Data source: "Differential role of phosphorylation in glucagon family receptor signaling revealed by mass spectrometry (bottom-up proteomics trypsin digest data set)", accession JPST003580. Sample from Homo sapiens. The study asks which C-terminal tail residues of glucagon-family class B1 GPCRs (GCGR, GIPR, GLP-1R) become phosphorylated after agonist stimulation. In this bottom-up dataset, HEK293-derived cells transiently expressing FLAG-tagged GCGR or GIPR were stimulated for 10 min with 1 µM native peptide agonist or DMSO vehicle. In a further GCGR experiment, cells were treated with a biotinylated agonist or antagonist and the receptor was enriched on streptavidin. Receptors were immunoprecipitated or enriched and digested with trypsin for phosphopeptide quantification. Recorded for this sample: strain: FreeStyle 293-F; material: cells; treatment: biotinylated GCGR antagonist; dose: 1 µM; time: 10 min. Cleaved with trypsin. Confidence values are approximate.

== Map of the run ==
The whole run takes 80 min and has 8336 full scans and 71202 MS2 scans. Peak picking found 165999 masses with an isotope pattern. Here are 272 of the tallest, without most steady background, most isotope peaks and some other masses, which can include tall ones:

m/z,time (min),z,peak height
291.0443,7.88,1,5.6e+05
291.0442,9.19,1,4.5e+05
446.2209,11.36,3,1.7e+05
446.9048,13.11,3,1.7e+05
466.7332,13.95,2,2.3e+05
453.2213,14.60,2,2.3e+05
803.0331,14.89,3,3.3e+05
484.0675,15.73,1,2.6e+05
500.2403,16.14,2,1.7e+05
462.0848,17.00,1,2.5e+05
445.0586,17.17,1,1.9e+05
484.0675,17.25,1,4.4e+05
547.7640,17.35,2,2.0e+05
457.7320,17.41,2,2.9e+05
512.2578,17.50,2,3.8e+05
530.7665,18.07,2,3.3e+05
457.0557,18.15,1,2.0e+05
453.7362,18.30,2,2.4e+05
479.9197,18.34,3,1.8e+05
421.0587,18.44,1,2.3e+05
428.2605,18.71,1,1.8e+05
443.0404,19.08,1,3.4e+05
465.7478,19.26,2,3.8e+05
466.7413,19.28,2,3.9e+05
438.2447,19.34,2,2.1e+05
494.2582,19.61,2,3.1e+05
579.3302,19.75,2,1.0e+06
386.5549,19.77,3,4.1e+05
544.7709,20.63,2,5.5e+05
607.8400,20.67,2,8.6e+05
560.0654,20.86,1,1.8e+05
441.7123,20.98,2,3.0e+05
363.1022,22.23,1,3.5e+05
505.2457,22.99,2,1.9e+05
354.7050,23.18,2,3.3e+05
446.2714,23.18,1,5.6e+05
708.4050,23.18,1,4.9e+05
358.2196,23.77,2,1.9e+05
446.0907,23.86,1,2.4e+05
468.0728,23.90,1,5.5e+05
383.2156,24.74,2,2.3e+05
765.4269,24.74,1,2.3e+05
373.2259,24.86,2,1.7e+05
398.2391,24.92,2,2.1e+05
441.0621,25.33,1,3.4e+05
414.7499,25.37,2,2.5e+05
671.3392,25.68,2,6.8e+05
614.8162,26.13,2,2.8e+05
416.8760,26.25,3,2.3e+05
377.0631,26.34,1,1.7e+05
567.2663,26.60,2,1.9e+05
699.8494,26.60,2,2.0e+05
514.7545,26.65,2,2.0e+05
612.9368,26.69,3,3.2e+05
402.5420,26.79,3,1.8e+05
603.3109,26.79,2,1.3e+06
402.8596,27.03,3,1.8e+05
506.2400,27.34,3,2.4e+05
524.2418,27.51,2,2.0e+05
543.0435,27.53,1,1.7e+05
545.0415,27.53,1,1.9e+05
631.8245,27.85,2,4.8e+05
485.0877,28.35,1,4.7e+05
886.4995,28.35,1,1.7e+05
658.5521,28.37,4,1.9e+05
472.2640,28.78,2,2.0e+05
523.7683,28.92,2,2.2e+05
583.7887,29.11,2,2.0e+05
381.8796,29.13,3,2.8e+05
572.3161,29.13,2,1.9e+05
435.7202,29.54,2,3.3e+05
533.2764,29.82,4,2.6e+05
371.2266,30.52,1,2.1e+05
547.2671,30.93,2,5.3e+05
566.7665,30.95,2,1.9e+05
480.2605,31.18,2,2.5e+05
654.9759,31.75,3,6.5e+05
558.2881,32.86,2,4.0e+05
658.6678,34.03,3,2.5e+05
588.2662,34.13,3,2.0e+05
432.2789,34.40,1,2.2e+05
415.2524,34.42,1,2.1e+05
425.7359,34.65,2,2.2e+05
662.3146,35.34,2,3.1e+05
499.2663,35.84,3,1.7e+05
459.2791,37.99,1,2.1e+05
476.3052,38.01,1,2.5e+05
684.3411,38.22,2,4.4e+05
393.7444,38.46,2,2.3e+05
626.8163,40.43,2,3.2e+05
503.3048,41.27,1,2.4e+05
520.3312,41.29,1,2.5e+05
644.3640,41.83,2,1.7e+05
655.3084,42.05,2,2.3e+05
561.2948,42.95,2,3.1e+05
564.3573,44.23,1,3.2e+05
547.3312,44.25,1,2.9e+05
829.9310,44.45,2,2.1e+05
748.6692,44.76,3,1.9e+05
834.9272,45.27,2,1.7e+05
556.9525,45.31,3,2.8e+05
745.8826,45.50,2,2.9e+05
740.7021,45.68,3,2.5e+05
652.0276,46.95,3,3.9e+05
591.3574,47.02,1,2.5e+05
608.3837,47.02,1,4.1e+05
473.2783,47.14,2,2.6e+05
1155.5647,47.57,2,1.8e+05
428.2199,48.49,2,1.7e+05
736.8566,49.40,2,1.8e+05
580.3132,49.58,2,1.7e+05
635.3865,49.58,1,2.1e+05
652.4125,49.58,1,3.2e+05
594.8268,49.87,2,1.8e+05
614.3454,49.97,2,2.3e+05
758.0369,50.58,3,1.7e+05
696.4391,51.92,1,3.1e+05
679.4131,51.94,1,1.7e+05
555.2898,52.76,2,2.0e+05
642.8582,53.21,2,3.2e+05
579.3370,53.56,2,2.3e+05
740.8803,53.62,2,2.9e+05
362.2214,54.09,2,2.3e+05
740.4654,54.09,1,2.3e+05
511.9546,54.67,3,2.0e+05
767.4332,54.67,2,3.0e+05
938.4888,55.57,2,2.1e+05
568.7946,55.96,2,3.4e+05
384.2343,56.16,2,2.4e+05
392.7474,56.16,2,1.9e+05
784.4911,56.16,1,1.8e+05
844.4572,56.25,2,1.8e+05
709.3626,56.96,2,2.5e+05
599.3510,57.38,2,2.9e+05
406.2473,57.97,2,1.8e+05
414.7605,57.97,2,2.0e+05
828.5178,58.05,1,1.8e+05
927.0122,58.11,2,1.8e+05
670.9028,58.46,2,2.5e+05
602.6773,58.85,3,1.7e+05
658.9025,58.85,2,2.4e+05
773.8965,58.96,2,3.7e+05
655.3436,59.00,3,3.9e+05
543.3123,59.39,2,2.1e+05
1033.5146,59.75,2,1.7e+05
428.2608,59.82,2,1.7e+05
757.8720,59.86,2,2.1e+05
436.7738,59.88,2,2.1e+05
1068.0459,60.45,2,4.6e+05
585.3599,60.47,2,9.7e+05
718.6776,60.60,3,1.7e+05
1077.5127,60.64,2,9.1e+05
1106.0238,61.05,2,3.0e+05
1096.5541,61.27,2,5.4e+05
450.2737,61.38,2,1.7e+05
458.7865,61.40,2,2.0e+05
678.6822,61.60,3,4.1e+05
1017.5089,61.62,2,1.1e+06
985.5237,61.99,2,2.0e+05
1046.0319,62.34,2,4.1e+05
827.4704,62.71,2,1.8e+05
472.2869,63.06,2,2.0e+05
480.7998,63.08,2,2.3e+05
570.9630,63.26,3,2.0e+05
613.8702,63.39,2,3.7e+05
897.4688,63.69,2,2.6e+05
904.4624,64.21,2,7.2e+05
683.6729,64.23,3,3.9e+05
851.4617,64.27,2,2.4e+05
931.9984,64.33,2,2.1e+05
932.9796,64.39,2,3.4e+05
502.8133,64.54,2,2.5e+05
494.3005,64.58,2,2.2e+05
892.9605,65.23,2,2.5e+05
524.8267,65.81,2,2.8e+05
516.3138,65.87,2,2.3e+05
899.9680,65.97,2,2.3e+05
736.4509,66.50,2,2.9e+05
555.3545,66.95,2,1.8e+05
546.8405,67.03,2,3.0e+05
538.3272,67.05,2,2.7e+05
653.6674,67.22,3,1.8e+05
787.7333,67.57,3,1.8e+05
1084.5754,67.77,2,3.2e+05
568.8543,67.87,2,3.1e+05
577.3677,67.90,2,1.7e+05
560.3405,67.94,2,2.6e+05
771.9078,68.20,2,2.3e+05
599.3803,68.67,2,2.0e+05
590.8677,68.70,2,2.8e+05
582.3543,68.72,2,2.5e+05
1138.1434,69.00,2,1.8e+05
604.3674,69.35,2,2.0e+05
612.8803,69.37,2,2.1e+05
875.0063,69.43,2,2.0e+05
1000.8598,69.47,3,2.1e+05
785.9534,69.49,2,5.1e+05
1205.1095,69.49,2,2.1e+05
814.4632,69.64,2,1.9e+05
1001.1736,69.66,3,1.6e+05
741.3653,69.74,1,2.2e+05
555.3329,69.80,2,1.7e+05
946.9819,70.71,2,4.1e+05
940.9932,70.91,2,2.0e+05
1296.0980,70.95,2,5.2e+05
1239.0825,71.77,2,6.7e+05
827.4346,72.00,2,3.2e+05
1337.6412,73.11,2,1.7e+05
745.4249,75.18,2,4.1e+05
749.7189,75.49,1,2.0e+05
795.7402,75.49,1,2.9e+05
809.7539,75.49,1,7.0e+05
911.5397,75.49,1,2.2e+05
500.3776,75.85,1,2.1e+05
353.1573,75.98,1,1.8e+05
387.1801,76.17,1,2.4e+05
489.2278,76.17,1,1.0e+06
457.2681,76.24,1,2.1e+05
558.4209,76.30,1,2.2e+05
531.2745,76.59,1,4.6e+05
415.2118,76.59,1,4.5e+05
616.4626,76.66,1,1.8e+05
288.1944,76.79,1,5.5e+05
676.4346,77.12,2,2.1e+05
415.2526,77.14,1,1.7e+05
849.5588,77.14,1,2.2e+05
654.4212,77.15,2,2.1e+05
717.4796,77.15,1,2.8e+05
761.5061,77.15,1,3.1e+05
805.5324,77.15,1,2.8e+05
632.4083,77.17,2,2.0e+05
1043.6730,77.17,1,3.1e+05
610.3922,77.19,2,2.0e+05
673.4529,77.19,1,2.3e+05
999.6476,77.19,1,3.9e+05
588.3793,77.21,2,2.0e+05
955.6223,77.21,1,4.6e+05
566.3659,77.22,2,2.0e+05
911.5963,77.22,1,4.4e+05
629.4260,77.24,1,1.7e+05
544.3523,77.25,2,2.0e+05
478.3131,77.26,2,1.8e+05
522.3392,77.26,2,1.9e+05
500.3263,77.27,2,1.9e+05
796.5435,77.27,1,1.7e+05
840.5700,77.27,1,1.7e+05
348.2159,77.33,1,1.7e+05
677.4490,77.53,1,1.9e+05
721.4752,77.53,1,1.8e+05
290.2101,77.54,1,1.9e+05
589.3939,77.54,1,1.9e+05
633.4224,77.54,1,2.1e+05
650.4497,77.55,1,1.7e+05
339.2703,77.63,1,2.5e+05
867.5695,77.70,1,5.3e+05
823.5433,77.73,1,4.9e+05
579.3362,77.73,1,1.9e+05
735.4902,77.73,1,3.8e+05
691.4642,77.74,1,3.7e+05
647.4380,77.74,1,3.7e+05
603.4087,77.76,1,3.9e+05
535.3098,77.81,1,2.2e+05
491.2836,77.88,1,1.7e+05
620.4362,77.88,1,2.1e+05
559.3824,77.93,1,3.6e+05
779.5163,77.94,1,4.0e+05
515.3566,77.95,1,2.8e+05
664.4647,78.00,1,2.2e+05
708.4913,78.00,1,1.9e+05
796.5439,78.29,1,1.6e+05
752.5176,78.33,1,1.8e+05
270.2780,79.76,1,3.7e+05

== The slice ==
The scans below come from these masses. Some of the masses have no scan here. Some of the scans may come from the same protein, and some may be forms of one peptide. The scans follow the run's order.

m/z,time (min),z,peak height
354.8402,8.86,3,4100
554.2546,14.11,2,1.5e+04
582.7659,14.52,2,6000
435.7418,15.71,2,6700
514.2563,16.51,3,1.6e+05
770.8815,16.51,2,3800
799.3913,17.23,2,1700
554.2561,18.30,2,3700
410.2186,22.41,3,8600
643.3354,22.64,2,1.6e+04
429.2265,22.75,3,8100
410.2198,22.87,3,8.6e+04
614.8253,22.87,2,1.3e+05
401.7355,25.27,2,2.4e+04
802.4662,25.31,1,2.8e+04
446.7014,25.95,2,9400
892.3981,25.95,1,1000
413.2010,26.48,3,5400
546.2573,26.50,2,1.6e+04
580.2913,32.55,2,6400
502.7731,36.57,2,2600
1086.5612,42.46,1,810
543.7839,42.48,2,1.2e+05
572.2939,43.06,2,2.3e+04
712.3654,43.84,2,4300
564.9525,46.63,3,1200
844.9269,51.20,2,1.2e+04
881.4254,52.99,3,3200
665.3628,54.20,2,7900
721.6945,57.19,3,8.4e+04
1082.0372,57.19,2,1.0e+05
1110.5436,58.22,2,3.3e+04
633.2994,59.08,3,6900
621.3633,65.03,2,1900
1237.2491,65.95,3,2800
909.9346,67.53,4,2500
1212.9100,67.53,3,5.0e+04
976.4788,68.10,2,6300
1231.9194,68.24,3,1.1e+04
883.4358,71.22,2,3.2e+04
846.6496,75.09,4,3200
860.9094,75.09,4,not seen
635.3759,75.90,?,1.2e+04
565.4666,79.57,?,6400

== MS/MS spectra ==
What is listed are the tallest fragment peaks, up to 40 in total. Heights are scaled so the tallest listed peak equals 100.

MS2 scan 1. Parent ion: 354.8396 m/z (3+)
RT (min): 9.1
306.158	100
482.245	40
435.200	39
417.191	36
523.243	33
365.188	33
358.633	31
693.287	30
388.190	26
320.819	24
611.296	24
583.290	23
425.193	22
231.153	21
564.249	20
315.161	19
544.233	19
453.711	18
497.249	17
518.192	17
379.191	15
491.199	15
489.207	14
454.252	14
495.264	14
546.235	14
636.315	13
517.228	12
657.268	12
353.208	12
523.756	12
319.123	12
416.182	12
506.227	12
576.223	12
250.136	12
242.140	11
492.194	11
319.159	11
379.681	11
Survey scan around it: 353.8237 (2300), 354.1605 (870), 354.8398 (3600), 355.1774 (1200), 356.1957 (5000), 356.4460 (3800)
Identified fragments:
y2 +MR 306.16
y3 +E 435.20
y4 +E 564.25
y5 +E 693.29
y6^2 +R 425.19
b3^2 +[+57.0215]-RRE 250.14
y3-H2O 417.19
y4-H2O 546.24
b2-NH3 353.21
b3-NH3 482.25
b4-NH3 611.30
REEE internal 544.23
Candidate: [+57.0215]-RREEEMR
Conf.: 75%
Not ruled out: -

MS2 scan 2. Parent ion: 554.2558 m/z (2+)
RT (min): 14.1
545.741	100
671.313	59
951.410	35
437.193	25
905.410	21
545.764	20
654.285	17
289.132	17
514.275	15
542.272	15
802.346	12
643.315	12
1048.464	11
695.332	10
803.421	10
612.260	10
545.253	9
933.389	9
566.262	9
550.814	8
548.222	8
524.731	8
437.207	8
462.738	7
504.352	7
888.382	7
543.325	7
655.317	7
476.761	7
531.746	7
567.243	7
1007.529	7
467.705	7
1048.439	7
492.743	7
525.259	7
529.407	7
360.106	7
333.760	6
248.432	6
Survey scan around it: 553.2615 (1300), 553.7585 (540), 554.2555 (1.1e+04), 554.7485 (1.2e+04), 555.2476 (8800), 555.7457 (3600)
Identified fragments:
y3 +MMR 437.21
y7 951.41
b4 542.27
b5 +E 671.31
b6 +M 802.35
b7 +M 933.39
y2-NH3 289.13
y4-H2O 548.22
b5-NH3 654.29
a4 514.28
a5 643.32
precursor-H2O^2 545.25
precursor-NH3^2 545.74
Candidate: RQQEEMMR
Conf.: 99%
Not ruled out: -

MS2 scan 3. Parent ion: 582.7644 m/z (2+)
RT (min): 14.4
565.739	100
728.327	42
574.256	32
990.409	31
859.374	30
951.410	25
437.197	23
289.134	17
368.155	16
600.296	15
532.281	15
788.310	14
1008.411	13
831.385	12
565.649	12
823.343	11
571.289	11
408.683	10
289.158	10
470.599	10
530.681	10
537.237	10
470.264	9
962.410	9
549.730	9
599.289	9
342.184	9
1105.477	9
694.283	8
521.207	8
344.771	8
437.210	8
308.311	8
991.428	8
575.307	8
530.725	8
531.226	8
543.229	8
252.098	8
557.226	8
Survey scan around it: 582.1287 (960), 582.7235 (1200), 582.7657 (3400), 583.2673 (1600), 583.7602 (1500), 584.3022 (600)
Against scan 2, the neutral mass is about 57.02 Da heavier. The peaks in common include scan 2's y3 and y7. Shifted by that mass: that scan's b4 to 599.29, b5 to 728.33, b6 to 859.37, b7 to 990.41.
Identified fragments:
y3 +MMR 437.20
y6 +QEE 823.34
y7 +Q 951.41
b2 +[+57.0215]-RQ 342.18
b4 +QE 599.29
b5 +E 728.33
b6 +M 859.37
b7 +M 990.41
y2-NH3 289.13
a4 571.29
a7 962.41
precursor-NH3^2 574.26
Candidate: [+57.0215]-RQQEEMMR
Conf.: 55%
Not ruled out: -

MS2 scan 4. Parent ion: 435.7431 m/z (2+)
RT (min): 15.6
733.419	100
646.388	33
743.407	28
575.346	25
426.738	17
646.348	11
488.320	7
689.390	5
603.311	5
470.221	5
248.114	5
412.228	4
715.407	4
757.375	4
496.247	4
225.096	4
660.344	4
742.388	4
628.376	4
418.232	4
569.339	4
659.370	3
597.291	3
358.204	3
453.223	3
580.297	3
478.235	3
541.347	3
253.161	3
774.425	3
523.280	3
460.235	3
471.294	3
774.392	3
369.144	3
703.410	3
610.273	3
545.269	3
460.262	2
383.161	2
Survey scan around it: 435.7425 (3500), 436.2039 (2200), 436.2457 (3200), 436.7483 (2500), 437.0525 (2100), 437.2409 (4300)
Identified fragments:
y4 488.32
y5 +S 575.35
y6 +A 646.39
y7 +S 733.42
b2 +HS 225.10
b4 +AS 383.16
b5 +L 496.25
b6 +T 597.29
y3-NH3 358.20
y4-NH3 471.29
y6-H2O 628.38
y7-H2O 715.41
b5-H2O 478.24
precursor-H2O^2 426.74
Candidate: HSASLTVR
Conf.: 99%
Not ruled out: -

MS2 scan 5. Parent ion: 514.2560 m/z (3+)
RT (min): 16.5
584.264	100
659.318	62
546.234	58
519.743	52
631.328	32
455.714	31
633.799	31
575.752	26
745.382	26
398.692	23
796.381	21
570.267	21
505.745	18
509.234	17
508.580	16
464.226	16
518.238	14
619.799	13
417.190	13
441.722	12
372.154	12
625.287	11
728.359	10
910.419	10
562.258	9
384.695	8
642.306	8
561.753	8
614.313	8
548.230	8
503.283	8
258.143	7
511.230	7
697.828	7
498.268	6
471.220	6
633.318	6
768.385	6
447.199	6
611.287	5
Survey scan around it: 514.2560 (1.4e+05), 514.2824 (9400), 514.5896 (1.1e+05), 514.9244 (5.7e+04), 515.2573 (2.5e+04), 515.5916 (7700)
Identified fragments:
y4 503.28
y6 +NQ 745.38
y7^2 +H 441.72
y8^2 +L 498.27
b3 +RME 417.19
b4 +E 546.23
b5 +L 659.32
b6 +H 796.38
b6^2 398.69
b7 +N 910.42
b7^2 455.71
b8^2 +Q 519.74
b9^2 +E 584.26
b10^2 +V 633.80
b11^2 +Q 697.83
y2-NH3 258.14
y5-NH3 614.31
y6-NH3 728.36
b7-NH3^2 447.20
b8-NH3^2 511.23
b9-NH3^2 575.75
b10-NH3^2 625.29
a4 518.24
a5 631.33
a6 768.39
precursor-NH3^3 508.58
NQE internal 372.15
NQEV internal 471.22
EELH internal 509.23
Candidate: RMEELHNQEVQK
Conf.: 99%
Not ruled out: -

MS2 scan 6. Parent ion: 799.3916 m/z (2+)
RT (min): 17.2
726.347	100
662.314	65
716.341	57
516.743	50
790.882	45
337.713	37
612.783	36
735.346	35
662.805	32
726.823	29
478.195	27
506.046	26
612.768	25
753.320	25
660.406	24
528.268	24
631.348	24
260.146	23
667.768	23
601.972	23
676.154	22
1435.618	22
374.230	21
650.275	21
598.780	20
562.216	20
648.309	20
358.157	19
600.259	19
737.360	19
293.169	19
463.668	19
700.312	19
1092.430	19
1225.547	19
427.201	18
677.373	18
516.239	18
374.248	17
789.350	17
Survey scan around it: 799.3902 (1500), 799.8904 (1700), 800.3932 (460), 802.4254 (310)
Identified fragments:
y5 631.35
b5 716.34
b6^2 +H 427.20
b9^2 +NQE 612.77
b10^2 +V 662.31
b11^2 +Q 726.35
precursor-NH3^2 790.88
Candidate: RM[+57.0215]EELHNQEVQK
Conf.: 15%
Not ruled out: [+57.0215]-RMEELHNQEVQK, 5%; RMEE[+57.0215]LHNQEVQK, 5%; RME[+57.0215]ELHNQEVQK, 5%

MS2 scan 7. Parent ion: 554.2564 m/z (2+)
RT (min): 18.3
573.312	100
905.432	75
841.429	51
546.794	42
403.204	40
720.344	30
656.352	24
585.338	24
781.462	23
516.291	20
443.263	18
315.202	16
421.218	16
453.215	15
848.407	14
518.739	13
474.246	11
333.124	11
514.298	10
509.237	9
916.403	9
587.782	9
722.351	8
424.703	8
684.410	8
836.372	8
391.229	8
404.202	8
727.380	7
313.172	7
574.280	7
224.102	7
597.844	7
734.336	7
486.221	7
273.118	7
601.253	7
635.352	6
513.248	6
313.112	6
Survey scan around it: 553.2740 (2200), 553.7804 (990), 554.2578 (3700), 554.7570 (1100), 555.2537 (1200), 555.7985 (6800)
Identified fragments:
y3 +NNR 403.20
y4 +I 516.29
y5 +G 573.31
y6 +M[+15.9949] 720.34
y8 +GA 848.41
y8^2 424.70
y9 +G 905.43
y9^2 453.22
y10^2 +M 518.74
y6-CH4SO 656.35
y9-CH4SO 841.43
y9-CH4SO^2 421.22
GGAM[+15.9949] internal 333.12
Candidate: AMGGAM[+15.9949]GINNR
Conf.: 99%
Not ruled out: -

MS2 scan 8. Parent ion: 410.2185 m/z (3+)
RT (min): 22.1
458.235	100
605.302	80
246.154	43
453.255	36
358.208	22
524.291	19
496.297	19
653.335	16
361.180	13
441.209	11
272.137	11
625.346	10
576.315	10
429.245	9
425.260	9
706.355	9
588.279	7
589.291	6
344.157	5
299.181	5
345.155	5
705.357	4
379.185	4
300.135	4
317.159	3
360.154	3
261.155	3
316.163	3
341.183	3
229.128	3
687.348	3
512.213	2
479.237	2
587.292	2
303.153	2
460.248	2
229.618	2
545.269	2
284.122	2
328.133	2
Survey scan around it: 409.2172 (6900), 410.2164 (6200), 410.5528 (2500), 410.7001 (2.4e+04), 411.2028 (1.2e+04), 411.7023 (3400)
Identified fragments:
y2 +NK 261.16
y3 +P 358.21
y4 +A 429.25
y5 +F 576.32
y6 +E 705.36
b3 +RAA 299.18
b5 +PG 453.26
b6 +A 524.29
b7 +E 653.34
y3-NH3 341.18
y6-H2O 687.35
a5 425.26
a6 496.30
FAP internal 316.16
Candidate: RAAPGAEFAPNK
Conf.: 99%
Not ruled out: -

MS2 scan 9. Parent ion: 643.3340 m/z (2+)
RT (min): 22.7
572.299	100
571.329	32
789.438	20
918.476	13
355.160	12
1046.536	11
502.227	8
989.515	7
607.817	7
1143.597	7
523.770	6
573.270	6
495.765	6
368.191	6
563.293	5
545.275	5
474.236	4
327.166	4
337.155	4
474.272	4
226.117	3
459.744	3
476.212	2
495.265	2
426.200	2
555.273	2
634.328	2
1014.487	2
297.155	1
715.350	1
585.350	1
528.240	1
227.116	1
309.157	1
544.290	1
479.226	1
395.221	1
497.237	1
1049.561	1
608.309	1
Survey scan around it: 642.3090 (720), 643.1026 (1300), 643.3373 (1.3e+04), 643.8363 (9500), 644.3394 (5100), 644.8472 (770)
Identified fragments:
y3 +NK[+57.0215]R 474.27
y4 +P 571.33
y6 +FA 789.44
y6^2 395.22
y7 +E 918.48
y7^2 459.74
y8 +A 989.52
y8^2 495.27
y9 +G 1046.54
y9^2 523.77
y10 +P 1143.60
y10^2 572.30
y11^2 +A 607.82
b4 297.16
b5 +A 368.19
b6 +E 497.24
b8 +FA 715.35
y10-H2O^2 563.29
b6-H2O 479.23
precursor-H2O^2 634.33
APG internal 226.12
PGAE internal 355.16
PGAEF internal 502.23
PGAEFA internal 573.27
Candidate: AAPGAEFAPNK[+57.0215]R
Conf.: 70%
Not ruled out: -

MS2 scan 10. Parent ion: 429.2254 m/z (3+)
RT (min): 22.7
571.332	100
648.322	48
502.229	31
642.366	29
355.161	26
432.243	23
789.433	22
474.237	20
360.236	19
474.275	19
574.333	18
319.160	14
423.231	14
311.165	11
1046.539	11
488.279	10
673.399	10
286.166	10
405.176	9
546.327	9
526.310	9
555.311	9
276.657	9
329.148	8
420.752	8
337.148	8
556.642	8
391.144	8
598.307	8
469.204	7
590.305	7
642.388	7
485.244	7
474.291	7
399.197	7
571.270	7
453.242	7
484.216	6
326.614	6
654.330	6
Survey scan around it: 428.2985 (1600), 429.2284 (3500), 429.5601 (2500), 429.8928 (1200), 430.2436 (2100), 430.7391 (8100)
Identified fragments:
y2 +K[+57.0215]R 360.24
y3 +N 474.28
y4 +P 571.33
y4^2 286.17
y5 +A 642.37
y6 +F 789.43
y9 +GAE 1046.54
precursor-H2O^3 423.23
PGAE internal 355.16
GAEF internal 405.18
PGAEF internal 502.23
Candidate: AAPGAEFAPNK[+57.0215]R
Conf.: 75%
Not ruled out: -

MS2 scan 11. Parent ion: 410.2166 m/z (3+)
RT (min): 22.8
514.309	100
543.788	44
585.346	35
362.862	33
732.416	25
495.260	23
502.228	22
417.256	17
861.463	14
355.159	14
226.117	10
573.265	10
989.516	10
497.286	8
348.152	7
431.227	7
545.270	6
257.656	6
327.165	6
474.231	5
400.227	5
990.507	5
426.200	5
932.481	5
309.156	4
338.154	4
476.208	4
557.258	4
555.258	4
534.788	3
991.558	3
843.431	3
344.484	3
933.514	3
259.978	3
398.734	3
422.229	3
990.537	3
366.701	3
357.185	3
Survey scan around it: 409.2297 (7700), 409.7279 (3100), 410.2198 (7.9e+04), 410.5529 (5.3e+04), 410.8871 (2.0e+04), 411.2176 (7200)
Identified fragments:
y3 +NKR 417.26
y4 +P 514.31
y4^2 257.66
y5 +A 585.35
y6 +F 732.42
y7 +E 861.46
y7^2 431.23
y8 +A 932.48
y9 +G 989.52
y9^2 495.26
y10^2 +P 543.79
y10^3 362.86
y3-NH3 400.23
y4-NH3 497.29
y7-H2O 843.43
y7-H2O^2 422.23
y10-H2O^2 534.79
APG internal 226.12
PGAE internal 355.16
PGAEF internal 502.23
PGAEFA internal 573.27
Candidate: AAPGAEFAPNKR
Conf.: 99%
Not ruled out: -

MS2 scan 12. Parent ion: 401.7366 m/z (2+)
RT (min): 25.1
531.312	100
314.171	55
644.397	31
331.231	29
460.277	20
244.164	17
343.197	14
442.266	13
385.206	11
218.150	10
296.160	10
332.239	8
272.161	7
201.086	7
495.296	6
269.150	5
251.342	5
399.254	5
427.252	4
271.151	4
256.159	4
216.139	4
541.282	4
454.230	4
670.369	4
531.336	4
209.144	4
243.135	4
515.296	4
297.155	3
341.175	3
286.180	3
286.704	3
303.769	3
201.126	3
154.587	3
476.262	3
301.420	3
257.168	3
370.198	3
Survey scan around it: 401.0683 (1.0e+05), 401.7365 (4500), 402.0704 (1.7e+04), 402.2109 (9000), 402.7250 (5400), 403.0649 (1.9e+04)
Identified fragments:
y2 +AK 218.15
y3 +I 331.23
y4 +E 460.28
y5 +A 531.31
y6 +L 644.40
b2 +[+57.0215]-TL 272.16
b3 +A 343.20
y2-NH3 201.13
y4-H2O 442.27
b4-H2O 454.23
a2 244.16
AE internal 201.09
EI internal 243.14
LAE-H2O internal 296.16
LAE internal 314.17
AEIA internal 385.21
LAEI internal 427.25
Candidate: [+57.0215]-TLAEIAK
Conf.: 85%
Not ruled out: -

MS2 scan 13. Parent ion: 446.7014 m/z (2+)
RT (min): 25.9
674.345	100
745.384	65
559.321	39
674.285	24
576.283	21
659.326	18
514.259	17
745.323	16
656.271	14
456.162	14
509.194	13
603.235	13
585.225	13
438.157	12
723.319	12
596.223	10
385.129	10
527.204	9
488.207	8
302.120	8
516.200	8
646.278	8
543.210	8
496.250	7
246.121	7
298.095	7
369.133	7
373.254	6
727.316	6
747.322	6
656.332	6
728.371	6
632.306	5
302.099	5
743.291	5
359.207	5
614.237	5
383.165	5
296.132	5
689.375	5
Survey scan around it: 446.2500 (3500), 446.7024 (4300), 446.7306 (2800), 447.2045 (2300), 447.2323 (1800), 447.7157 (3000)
Identified fragments:
y5 514.26
y6 +C[+57.0215] 674.29
y7 +A 745.32
b4 516.20
b5 +S 603.24
b5^2 302.12
y5-H2O 496.25
y6-H2O 656.27
y7-H2O 727.32
b5-H2O 585.23
b7-H2O 743.29
a4 488.21
HSA internal 296.13
AC[+57.0215]H internal 369.13
HSAS internal 383.17
C[+57.0215]HS internal 385.13
AC[+57.0215]HS internal 456.16
Candidate: FAC[+57.0215]HSASL
Conf.: 99%
Not ruled out: -

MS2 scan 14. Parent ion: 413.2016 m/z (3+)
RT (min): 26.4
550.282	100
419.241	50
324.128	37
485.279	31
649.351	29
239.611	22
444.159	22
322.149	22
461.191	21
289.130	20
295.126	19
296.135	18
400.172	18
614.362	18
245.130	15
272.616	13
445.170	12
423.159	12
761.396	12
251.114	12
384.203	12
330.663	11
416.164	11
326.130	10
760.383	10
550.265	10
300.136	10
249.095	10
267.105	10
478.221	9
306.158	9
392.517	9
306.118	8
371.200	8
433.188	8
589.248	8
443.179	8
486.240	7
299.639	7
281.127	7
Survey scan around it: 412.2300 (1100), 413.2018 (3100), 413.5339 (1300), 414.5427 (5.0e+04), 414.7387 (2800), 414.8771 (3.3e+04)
Identified fragments:
y2 +MR 306.16
y3 +L 419.24
y4 +M 550.28
y5 +V 649.35
b2 +[+57.0215]-HE 324.13
b3 +H 461.19
b4 +Q 589.25
b4^2 295.13
y2-NH3 289.13
y6-NH3 760.38
b2-H2O 306.12
b3-H2O 443.18
a2 296.14
a3 433.19
ML internal 245.13
EH-H2O internal 249.10
EH internal 267.11
Candidate: [+57.0215]-HEHQVMLMR
Conf.: 60%
Not ruled out: H[+57.0215]EHQVMLMR, 10%; HEH[+57.0215]QVMLMR, 5%

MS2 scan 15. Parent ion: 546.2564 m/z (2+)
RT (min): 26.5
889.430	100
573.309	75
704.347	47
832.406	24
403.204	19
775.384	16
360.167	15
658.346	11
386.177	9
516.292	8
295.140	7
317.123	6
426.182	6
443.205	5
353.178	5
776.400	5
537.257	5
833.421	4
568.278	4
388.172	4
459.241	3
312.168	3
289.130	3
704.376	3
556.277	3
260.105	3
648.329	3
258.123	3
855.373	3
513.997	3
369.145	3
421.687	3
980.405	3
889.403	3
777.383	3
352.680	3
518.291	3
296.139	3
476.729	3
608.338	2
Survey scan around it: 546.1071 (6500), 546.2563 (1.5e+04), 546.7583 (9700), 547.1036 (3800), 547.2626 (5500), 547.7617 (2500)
Against scan 7, the neutral mass is about 16.00 Da lighter. The peaks in common include scan 7's y3, y4 and y5. Moved by the same mass: that scan's y6 to 704.35, y8 to 832.41, y9 to 889.43.
Identified fragments:
y3 +NNR 403.20
y4 +I 516.29
y5 +G 573.31
y6 +M 704.35
y6^2 352.68
y7 +A 775.38
y8 +G 832.41
y9 +G 889.43
b3 +AMG 260.11
b4 +G 317.12
y3-NH3 386.18
y5-NH3 556.28
a4 289.13
precursor-H2O^2 537.26
Candidate: AMGGAMGINNR
Conf.: 99%
Not ruled out: -

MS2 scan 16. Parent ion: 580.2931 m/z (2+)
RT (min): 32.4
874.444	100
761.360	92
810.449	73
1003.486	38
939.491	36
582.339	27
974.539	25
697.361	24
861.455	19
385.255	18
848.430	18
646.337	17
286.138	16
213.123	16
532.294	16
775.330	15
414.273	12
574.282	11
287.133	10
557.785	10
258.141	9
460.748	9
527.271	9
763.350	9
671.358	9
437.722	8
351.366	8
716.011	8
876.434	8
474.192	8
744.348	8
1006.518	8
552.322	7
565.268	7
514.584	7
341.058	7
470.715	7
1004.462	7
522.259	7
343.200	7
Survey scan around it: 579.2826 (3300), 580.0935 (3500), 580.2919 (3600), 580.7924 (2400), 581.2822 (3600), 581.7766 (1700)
Identified fragments:
y3 +PLR 385.26
y4 +M[+15.9949] 532.29
y5 +N 646.34
y6 +D 761.36
y7 +L 874.44
y7^2 437.72
y8 +E 1003.49
b2 +[+57.0215]-VE 286.14
b6 775.33
y5-CH4SO 582.34
y6-CH4SO 697.36
y7-CH4SO 810.45
y8-CH4SO 939.49
a2 258.14
Candidate: [+57.0215]-VELDNM[+15.9949]PLR
Conf.: 85%
Not ruled out: -

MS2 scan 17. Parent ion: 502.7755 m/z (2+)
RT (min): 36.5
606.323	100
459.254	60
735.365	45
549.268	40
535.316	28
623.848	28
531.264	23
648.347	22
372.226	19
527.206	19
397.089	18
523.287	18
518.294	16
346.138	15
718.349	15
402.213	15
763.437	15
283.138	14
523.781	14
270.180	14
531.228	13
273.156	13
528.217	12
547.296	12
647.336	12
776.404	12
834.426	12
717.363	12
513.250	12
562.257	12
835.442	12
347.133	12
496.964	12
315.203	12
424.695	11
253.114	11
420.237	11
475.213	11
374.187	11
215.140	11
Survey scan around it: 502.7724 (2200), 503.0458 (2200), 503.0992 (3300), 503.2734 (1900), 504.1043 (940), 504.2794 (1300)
Identified fragments:
y3 +KPA 315.20
y4 +G 372.23
y5 +S 459.25
y6 +F 606.32
y7 +E 735.37
y8 +V 834.43
b3 +GIV 270.18
y7-H2O 717.36
SGK internal 273.16
Candidate: GIVEFSGKPA
Conf.: 99%
Not ruled out: -

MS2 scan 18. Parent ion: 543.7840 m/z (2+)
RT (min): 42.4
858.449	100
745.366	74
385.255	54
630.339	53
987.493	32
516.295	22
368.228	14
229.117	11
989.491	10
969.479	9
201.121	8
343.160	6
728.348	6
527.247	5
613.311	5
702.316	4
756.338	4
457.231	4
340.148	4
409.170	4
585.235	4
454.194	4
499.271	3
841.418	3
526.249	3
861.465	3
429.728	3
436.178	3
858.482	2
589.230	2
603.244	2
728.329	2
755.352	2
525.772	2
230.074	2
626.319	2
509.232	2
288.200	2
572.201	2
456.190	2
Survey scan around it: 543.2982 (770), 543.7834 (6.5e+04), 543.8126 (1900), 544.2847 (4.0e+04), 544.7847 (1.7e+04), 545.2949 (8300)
Identified fragments:
y2 +LR 288.20
y3 +P 385.26
y4 +M 516.30
y5 +N 630.34
y6 +D 745.37
y7 +L 858.45
y7^2 429.73
y8 +E 987.49
b2 +VE 229.12
b4 +LD 457.23
b6 +NM 702.32
y3-NH3 368.23
y4-NH3 499.27
y5-NH3 613.31
y7-NH3 841.42
y8-H2O 969.48
a2 201.12
LDN internal 343.16
Candidate: VELDNMPLR
Conf.: 99%
Not ruled out: -

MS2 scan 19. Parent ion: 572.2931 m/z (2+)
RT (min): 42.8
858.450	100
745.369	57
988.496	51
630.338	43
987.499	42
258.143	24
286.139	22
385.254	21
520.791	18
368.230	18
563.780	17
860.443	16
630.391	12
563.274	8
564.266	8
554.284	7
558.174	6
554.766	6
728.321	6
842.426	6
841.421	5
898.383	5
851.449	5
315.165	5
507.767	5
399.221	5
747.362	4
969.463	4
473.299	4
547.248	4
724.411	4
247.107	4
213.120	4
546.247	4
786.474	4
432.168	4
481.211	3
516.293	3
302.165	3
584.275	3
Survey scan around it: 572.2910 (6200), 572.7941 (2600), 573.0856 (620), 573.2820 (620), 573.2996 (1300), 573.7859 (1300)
Compared with scan 18, this peptide measures about 57.02 Da heavier. Shared peaks include scan 18's y3, y4, y5, y6, y7 and y8. Shifted by that mass: that scan's b2 to 286.14.
Identified fragments:
y3 +PLR 385.25
y4 +M 516.29
y5 +N 630.34
y6 +D 745.37
y7 +L 858.45
y8 +E 987.50
b2 +[+57.0215]-VE 286.14
b3 +L 399.22
b8 969.46
y3-NH3 368.23
y7-NH3 841.42
a2 258.14
precursor-NH3^2 563.78
y7-NH3 13C 842.43
y8 13C 988.50
Candidate: [+57.0215]-VELDNMPLR
Conf.: 85%
Not ruled out: -

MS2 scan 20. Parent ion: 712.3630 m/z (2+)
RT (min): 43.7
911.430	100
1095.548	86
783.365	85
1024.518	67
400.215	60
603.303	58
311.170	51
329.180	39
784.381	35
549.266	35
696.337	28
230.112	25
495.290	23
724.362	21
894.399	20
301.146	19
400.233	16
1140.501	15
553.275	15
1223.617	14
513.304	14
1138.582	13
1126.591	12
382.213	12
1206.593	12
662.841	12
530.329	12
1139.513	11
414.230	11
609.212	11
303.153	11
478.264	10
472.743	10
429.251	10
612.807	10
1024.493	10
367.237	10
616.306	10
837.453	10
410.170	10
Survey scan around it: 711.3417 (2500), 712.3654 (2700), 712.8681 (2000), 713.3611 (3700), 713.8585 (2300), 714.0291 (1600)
Identified fragments:
y4 549.27
y5 +F 696.34
y6 +S 783.37
y7 +Q 911.43
y8 +I 1024.52
y9 +A 1095.55
y10 +Q 1223.62
y11^2 +T 662.84
b3 +VTQ 329.18
b4 +A 400.22
b5 +I 513.30
y7-NH3 894.40
y10-NH3 1206.59
y10-H2O^2 603.30
b3-H2O 311.17
b4-H2O 382.21
b5-H2O 495.29
TQ internal 230.11
Candidate: VTQAIQSFC[+57.0215]LEK
Conf.: 99%
Not ruled out: -

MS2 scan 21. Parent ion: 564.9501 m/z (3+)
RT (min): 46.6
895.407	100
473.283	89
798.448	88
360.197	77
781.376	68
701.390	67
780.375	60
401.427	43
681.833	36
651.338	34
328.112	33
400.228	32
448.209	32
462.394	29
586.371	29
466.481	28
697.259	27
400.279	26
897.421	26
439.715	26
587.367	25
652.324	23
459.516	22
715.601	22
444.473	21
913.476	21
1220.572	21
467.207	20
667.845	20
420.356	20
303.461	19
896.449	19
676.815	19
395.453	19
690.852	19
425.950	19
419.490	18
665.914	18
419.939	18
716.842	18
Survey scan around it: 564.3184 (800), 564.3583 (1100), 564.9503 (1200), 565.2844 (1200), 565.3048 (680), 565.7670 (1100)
Identified fragments:
y3 +QGR 360.20
y4 +L 473.28
y5 +L 586.37
y6 +D 701.39
y7 +P 798.45
y8 +D 913.48
b5 651.34
b6 +E 780.38
b7 +D 895.41
b7^2 448.21
b10 +PDL 1220.57
y8-NH3 896.45
DPD internal 328.11
Candidate: [+57.0215]-GPRPWEDPDLLQGR
Conf.: 60%
Not ruled out: -

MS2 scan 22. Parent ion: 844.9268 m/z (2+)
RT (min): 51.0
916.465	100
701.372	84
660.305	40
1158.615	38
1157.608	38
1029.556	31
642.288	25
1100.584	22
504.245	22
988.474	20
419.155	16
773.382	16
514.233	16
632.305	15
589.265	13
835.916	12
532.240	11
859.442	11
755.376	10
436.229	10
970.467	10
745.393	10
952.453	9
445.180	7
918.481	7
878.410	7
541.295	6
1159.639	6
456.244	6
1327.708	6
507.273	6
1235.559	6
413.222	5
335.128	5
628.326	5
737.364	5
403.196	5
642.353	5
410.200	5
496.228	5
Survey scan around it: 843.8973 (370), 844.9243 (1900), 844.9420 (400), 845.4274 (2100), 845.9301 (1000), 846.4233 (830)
Identified fragments:
y3 +FNR 436.23
y4 +A 507.27
y6 +PP 701.37
y8 +GT 859.44
y9 +G 916.47
y10 +I 1029.56
y11 +A 1100.58
y12 +G 1157.61
y14 +GI 1327.71
b4 419.16
b5 +I 532.24
b6 +G 589.27
b7 +A 660.31
b8 +I 773.38
b11 +GGT 988.47
b5-H2O 514.23
b7-H2O 642.29
b8-H2O 755.38
b11-H2O 970.47
a5 504.25
a7 632.31
a8 745.39
precursor-H2O^2 835.92
y12 13C 1158.62
Candidate: TMEGIGAIGGTPPAFNR
Conf.: 99%
Not ruled out: -

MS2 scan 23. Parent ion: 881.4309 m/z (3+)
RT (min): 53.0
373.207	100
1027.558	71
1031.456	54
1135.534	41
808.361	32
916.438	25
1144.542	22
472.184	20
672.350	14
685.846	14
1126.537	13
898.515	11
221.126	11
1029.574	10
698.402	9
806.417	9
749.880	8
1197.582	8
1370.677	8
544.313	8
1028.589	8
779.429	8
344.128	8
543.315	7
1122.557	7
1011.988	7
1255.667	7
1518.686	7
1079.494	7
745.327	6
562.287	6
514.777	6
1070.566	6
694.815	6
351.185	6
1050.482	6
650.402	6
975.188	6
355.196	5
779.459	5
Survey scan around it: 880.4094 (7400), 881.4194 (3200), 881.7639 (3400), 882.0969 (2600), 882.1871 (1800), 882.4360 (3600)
Identified fragments:
y3 +PEK 373.21
y5 +GL 543.32
y6 +E 672.35
y8 +DE 916.44
y9 +D 1031.46
y10 +L 1144.54
y13 +MDQ 1518.69
y14^2 +P 808.36
y21^2 1197.58
b6 698.40
b8 +TV 898.52
b9 +E 1027.56
b11 +PM 1255.67
b12 +D 1370.68
b12^2 685.85
b13^2 +Q 749.88
b14^2 +L 806.42
b18^2 1050.48
b20^2 +GL 1135.53
y3-H2O 355.20
y10-H2O 1126.54
a2 221.13
PMD internal 344.13
PRPVTV internal 650.40
Candidate: TFPRPVTVEPMDQLDDEEGLPEK
Conf.: 99%
Not ruled out: -

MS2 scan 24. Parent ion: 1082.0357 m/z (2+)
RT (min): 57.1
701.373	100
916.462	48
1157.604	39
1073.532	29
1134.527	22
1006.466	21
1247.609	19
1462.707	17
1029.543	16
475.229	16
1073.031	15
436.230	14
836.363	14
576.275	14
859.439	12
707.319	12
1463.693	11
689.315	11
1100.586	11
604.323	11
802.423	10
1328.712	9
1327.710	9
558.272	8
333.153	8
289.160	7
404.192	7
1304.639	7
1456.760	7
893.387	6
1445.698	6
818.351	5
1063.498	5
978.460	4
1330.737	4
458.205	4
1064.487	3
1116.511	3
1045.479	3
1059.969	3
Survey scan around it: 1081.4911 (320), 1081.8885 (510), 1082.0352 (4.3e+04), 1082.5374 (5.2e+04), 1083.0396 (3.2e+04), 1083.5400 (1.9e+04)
Relative to scan 22, this peptide measures about 474.22 Da heavier. Shared peaks include that scan's y3, y6, y8, y9, y10, y11, y12 and y14. Moved by the same mass: that scan's b4 to 893.39 (b9 here), b5 to 1006.47 (b10 here), b6 to 1063.50 (b11 here), b7 to 1134.53 (b12 here), b8 to 1247.61 (b13 here).
Identified fragments:
y2 +NR 289.16
y3 +F 436.23
y5 +PA 604.32
y6 +P 701.37
y7 +T 802.42
y8 +G 859.44
y9 +G 916.46
y10 +I 1029.54
y11 +A 1100.59
y12 +G 1157.60
y14 +GI 1327.71
y15 +E 1456.76
b3 +FGQ 333.15
b4 +A 404.19
b5 +A 475.23
b6 +T 576.28
b7 +M 707.32
b8 +E 836.36
b9 +G 893.39
b10 +I 1006.47
b11 +G 1063.50
b12 +A 1134.53
b13 +I 1247.61
b14 +G 1304.64
b16 +GT 1462.71
b5-NH3 458.21
b6-H2O 558.27
b7-H2O 689.32
b8-H2O 818.35
b11-H2O 1045.48
b12-H2O 1116.51
b16-NH3 1445.70
precursor-H2O^2 1073.03
precursor-NH3^2 1073.53
y14 13C 1328.71
Candidate: FGQAATMEGIGAIGGTPPAFNR
Conf.: 99%
Not ruled out: -

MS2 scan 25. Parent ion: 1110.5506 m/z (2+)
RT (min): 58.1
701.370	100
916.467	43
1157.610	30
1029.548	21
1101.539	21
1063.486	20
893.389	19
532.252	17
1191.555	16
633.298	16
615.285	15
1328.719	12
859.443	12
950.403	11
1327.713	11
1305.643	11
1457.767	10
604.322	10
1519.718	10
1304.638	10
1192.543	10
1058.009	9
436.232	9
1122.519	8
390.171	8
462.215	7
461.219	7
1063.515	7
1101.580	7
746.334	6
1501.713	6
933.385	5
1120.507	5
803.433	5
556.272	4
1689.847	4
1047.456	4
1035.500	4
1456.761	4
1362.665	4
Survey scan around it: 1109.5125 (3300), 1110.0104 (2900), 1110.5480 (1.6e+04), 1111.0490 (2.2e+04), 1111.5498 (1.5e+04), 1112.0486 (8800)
Relative to scan 24, the neutral mass is about 57.03 Da heavier. Shared peaks include scan 24's y5, y6, y8, y9, y10, y12, y14 and y15. Moved by the same mass: that scan's b4 to 461.22, b5 to 532.25, b6 to 633.30, b8 to 893.39, b9 to 950.40.
Identified fragments:
y3 +FNR 436.23
y5 +PA 604.32
y6 +P 701.37
y8 +GT 859.44
y9 +G 916.47
y10 +I 1029.55
y12 +GA 1157.61
y14 +GI 1327.71
y15 +E 1456.76
b3 +[+57.0215]-FGQ 390.17
b4 +A 461.22
b5 +A 532.25
b6 +T 633.30
b8 +ME 893.39
b9 +G 950.40
b10 +I 1063.49
b11 +G 1120.51
b12 +A 1191.56
b13 +I 1304.64
b16 +GGT 1519.72
b6-H2O 615.29
b7-H2O 746.33
b9-NH3 933.39
b16-H2O 1501.71
a10 1035.50
precursor-H2O^2 1101.54
b13 13C 1305.64
y14 13C 1328.72
Candidate: [+57.0215]-FGQAATMEGIGAIGGTPPAFNR
Conf.: 70%
Not ruled out: -

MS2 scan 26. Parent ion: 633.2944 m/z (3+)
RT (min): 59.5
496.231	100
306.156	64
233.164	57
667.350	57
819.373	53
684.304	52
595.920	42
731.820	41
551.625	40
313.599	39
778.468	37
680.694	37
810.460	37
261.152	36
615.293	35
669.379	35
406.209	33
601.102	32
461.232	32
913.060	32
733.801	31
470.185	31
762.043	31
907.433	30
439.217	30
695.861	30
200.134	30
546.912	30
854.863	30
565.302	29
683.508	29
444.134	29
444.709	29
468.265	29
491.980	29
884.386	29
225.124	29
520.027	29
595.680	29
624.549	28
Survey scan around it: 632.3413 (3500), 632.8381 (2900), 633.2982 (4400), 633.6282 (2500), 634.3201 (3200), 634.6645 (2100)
Identified fragments: none
Candidate: unassigned

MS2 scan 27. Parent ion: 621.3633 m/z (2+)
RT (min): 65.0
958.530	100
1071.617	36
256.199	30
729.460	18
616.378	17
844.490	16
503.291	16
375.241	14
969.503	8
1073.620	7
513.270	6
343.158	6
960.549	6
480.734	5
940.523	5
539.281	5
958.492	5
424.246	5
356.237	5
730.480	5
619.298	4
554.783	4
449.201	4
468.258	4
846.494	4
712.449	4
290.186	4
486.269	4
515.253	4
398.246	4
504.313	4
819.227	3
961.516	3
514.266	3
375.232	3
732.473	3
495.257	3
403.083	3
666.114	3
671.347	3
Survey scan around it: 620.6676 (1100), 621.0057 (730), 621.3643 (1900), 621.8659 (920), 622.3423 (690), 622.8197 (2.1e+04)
Identified fragments:
y3 +SLR 375.23
y4 +Q 503.29
y5 +L 616.38
y6 +L 729.46
y7 +D 844.49
y8 +N 958.53
y9 +I 1071.62
b3 +[+57.0215]-IIN 398.25
b4 +D 513.27
y4-NH3 486.27
y6-NH3 712.45
y8-H2O 940.52
b4-H2O 495.26
a2 256.20
Candidate: [+57.0215]-IINDLLQSLR
Conf.: 85%
Not ruled out: -

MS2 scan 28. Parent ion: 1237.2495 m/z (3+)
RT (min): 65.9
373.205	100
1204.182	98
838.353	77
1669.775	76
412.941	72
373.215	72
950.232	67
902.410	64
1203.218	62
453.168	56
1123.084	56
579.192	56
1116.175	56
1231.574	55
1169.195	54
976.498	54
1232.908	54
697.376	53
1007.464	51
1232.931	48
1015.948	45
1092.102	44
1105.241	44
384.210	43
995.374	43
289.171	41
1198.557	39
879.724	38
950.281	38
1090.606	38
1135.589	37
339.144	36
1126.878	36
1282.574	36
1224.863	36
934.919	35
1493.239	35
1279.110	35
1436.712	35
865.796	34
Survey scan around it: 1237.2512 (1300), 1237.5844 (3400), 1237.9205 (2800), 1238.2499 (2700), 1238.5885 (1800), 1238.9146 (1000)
Identified fragments: none
Candidate: not identified

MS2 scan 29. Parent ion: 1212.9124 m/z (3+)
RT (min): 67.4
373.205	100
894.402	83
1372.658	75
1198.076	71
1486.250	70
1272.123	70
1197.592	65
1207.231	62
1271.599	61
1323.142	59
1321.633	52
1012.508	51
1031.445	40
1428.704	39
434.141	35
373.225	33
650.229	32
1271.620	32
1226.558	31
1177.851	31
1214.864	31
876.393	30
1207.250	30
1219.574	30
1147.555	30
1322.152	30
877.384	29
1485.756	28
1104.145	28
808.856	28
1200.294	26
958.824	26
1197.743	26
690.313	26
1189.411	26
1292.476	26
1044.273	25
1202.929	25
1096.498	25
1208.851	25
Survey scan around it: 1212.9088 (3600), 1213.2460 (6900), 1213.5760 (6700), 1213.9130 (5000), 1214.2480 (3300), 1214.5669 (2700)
Against scan 23, the neutral mass is about 994.44 Da heavier. Recurring here: that scan's y3, y9 and y21^2.
Identified fragments:
y3 +PEK 373.21
y9 1031.45
y21^2 1197.59
y23^2 +TF 1321.63
y25^2 +LT 1428.70
b4 434.14
b8 894.40
b10 +TT 1096.50
b6-H2O 650.23
b8-H2O 876.39
precursor-NH3^3 1207.23
Candidate: C[+57.0215]SEGSFLLTTFPRPVTVEPMDQLDDEEGLPEK
Conf.: 90%
Not ruled out: -

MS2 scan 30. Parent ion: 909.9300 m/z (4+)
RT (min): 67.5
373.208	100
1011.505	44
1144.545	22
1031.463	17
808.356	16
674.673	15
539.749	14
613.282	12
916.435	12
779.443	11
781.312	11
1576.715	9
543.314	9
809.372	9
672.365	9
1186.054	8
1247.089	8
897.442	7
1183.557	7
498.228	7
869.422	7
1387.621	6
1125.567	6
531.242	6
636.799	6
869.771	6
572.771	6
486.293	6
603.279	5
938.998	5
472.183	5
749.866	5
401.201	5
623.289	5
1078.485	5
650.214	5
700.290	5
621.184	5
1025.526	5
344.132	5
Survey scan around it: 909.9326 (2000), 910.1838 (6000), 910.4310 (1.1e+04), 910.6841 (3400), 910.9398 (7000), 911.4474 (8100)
Compared with scan 23, this peptide measures about 994.42 Da heavier. The peaks in common include that scan's y3, y5, y6, y8, y9, y10 and y14^2. Moved by the same mass, divided by the ion's charge: that scan's b13^2 to 1247.09 (b22^2 here).
Identified fragments:
y3 +PEK 373.21
y4 +L 486.29
y5 +G 543.31
y6 +E 672.37
y7^2 +E 401.20
y8 +D 916.44
y9 +D 1031.46
y10 +L 1144.55
y10^2 572.77
y11^2 +Q 636.80
y12 +D 1387.62
y14^2 +PM 808.36
b7 781.31
b16^2 897.44
b18^2 +VE 1011.51
b20^2 +PM 1125.57
b22^2 +DQ 1247.09
b6-H2O 650.21
b10-H2O 1078.49
b14-NH3 1576.72
PMDQ internal 472.18
Candidate: C[+57.0215]SEGSFLLTTFPRPVTVEPMDQLDDEEGLPEK
Conf.: 90%
Not ruled out: -

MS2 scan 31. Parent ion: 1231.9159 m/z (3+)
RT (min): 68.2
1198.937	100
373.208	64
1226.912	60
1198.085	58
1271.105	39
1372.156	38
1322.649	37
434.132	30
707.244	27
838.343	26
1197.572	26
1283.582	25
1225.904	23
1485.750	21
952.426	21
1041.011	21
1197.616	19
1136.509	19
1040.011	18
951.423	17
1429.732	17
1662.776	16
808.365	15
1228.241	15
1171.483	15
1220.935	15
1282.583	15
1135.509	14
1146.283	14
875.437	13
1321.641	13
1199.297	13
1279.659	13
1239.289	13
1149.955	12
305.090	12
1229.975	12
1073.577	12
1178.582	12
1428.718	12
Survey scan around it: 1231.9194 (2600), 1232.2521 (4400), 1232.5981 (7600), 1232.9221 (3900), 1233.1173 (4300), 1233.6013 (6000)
Identified fragments:
y3 +PEK 373.21
y14^2 808.37
y21^2 1197.57
y22^2 +F 1271.11
y23^2 +T 1321.64
y24^2 +T 1372.16
y25^2 +L 1428.72
b2 +[+57.0215]-C[+57.0215]S 305.09
b3 +E 434.13
b7 838.34
b8 +L 951.42
b15^2 875.44
b18^2 +TVE 1040.01
b6-H2O 707.24
b10-H2O 1135.51
b11-H2O 1282.58
precursor-H2O^3 1225.90
b8 13C 952.43
b10-H2O 13C 1136.51
Candidate: [+57.0215]-C[+57.0215]SEGSFLLTTFPRPVTVEPMDQLDDEEGLPEK
Conf.: 35%
Not ruled out: -

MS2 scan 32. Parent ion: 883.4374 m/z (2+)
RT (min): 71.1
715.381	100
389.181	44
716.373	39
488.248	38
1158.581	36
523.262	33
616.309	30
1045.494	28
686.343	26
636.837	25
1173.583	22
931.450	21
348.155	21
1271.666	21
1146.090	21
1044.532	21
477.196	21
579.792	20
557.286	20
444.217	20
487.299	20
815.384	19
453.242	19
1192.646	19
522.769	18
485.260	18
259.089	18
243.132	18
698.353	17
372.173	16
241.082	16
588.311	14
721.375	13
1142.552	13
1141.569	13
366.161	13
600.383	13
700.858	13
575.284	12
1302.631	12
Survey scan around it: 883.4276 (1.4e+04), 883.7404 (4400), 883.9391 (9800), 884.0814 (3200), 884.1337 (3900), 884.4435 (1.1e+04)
Identified fragments:
y3 +EAF 366.16
y6 +LLE 721.38
b4 453.24
b5 +Y 616.31
b6 +V 715.38
b9 +SNE 1045.49
b10 +L 1158.58
b11 +L 1271.67
y3-H2O 348.16
y4-H2O 477.20
b6-NH3 698.35
b10-NH3 1141.57
a5 588.31
PQY internal 389.18
ELLE internal 485.26
PQYV internal 488.25
PQYVS internal 575.28
Candidate: NLPQYVSNELLEEAF
Conf.: 99%
Not ruled out: -

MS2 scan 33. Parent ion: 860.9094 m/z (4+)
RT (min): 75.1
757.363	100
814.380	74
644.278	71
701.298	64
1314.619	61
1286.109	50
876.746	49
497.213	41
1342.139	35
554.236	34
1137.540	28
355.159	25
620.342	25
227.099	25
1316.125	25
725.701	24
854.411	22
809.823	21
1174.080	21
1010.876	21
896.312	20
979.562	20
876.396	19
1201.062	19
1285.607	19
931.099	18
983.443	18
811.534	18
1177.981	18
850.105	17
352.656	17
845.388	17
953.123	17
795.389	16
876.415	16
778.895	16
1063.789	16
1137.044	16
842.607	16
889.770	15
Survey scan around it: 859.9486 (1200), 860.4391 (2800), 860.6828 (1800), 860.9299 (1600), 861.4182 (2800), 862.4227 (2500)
Identified fragments: none
Candidate: not identified

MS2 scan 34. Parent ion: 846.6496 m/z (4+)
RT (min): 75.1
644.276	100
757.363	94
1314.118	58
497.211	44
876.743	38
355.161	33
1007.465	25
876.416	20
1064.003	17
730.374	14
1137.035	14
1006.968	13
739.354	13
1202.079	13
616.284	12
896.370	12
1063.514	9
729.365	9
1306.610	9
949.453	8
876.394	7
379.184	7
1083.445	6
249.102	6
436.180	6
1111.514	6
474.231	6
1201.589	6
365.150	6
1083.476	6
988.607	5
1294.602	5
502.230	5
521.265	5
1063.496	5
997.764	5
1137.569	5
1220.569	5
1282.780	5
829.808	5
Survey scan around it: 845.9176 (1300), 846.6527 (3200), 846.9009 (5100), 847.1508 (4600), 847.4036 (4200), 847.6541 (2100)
Identified fragments:
y3 +EC[+57.0215]K 436.18
y7 896.37
y10 +VIW 1294.60
y15^2 949.45
y16^2 +D 1006.97
y17^2 +L 1063.50
y18^2 +F 1137.04
y21^2 +PEQ 1314.12
y21^3 876.42
b5 497.21
b6 +F 644.28
b7 +I 757.36
b7^2 379.18
b10 +PEQ 1111.51
b4-H2O 365.15
b7-H2O 739.35
a6 616.28
a7 729.37
PEQ internal 355.16
PEQF internal 502.23
y21^3 13C 876.74
y16^2 13C 1007.47
Candidate: HGSTNFIPEQFLDDFIDLVIWGHEHEC[+57.0215]K
Conf.: 90%
Not ruled out: -

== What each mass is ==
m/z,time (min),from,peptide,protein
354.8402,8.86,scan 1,[+57.0215]-RREEEMR (uncertain),"NONO, if the peptide is right"
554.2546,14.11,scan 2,RQQEEMMR,NONO
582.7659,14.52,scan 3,[+57.0215]-RQQEEMMR (uncertain),"NONO, if the peptide is right"
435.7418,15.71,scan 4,HSASLTVR,NONO
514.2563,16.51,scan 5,RMEELHNQEVQK,NONO
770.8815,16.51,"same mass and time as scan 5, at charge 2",RMEELHNQEVQK,NONO
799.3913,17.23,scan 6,RM[+57.0215]EELHNQEVQK (only a guess),"NONO, if the peptide is right"
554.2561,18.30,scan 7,AMGGAM[+15.9949]GINNR,NONO
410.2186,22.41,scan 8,RAAPGAEFAPNK,NONO
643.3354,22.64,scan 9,AAPGAEFAPNK[+57.0215]R (uncertain),"NONO, if the peptide is right"
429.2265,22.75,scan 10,AAPGAEFAPNK[+57.0215]R (uncertain),"NONO, if the peptide is right"
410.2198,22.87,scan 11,AAPGAEFAPNKR,NONO
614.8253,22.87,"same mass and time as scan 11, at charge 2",AAPGAEFAPNKR,NONO
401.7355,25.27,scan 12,[+57.0215]-TLAEIAK,NONO (or a close relative)
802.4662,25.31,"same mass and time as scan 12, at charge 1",[+57.0215]-TLAEIAK,NONO (or a close relative)
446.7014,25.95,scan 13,FAC[+57.0215]HSASL,NONO
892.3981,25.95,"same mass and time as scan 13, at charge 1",FAC[+57.0215]HSASL,NONO
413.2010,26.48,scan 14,[+57.0215]-HEHQVMLMR (uncertain),"NONO, if the peptide is right"
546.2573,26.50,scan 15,AMGGAMGINNR,NONO
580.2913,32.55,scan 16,[+57.0215]-VELDNM[+15.9949]PLR,NONO
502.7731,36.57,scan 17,GIVEFSGKPA,NONO
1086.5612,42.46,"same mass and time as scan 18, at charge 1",VELDNMPLR,NONO
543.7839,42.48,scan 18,VELDNMPLR,NONO
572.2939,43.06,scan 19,[+57.0215]-VELDNMPLR,NONO
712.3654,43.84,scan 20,VTQAIQSFC[+57.0215]LEK,MRE11
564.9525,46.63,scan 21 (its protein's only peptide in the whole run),[+57.0215]-GPRPWEDPDLLQGR (uncertain),"COX16, if the peptide is right (rests on one peptide)"
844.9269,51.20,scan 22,TMEGIGAIGGTPPAFNR,NONO
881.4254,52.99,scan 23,TFPRPVTVEPMDQLDDEEGLPEK,NONO
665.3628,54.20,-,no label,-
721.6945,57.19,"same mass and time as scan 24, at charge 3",FGQAATMEGIGAIGGTPPAFNR,NONO
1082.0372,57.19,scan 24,FGQAATMEGIGAIGGTPPAFNR,NONO
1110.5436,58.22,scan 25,[+57.0215]-FGQAATMEGIGAIGGTPPAFNR (uncertain),"NONO, if the peptide is right"
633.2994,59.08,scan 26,no label,-
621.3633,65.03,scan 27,[+57.0215]-IINDLLQSLR,KHSRP
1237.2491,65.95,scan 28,no label,-
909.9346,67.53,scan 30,C[+57.0215]SEGSFLLTTFPRPVTVEPMDQLDDEEGLPEK,NONO
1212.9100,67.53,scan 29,C[+57.0215]SEGSFLLTTFPRPVTVEPMDQLDDEEGLPEK,NONO
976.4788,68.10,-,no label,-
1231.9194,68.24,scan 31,[+57.0215]-C[+57.0215]SEGSFLLTTFPRPVTVEPMDQLDDEEGLPEK (only a guess),"NONO, if the peptide is right"
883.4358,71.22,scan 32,NLPQYVSNELLEEAF,NONO
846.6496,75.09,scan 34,HGSTNFIPEQFLDDFIDLVIWGHEHEC[+57.0215]K,MRE11
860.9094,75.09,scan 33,no label,-
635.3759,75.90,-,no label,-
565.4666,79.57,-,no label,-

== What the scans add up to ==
- Scans 2, 4, 5, 7, 8, 11, 12, 13, 15, 16, 17, 18, 19, 22, 23, 24, 29, 30 and 32: 15 peptides of Non-POU domain-containing octamer-binding protein (NONO, Q15233). These scans cover residues 120-135, 143-168, 191-200, 208-239, 325-336, 357-364, 388-398 and 435-468 of its 471 residues. 1 of the peptides could also come from a close relative. Scans 1, 3, 6, 9, 10, 14, 25 and 31 may belong here too.
- Scans 20 and 34: 2 peptides of Double-strand break repair protein MRE11 (MRE11, P49959). These scans cover residues 223-250 and 328-339 of its 708 residues.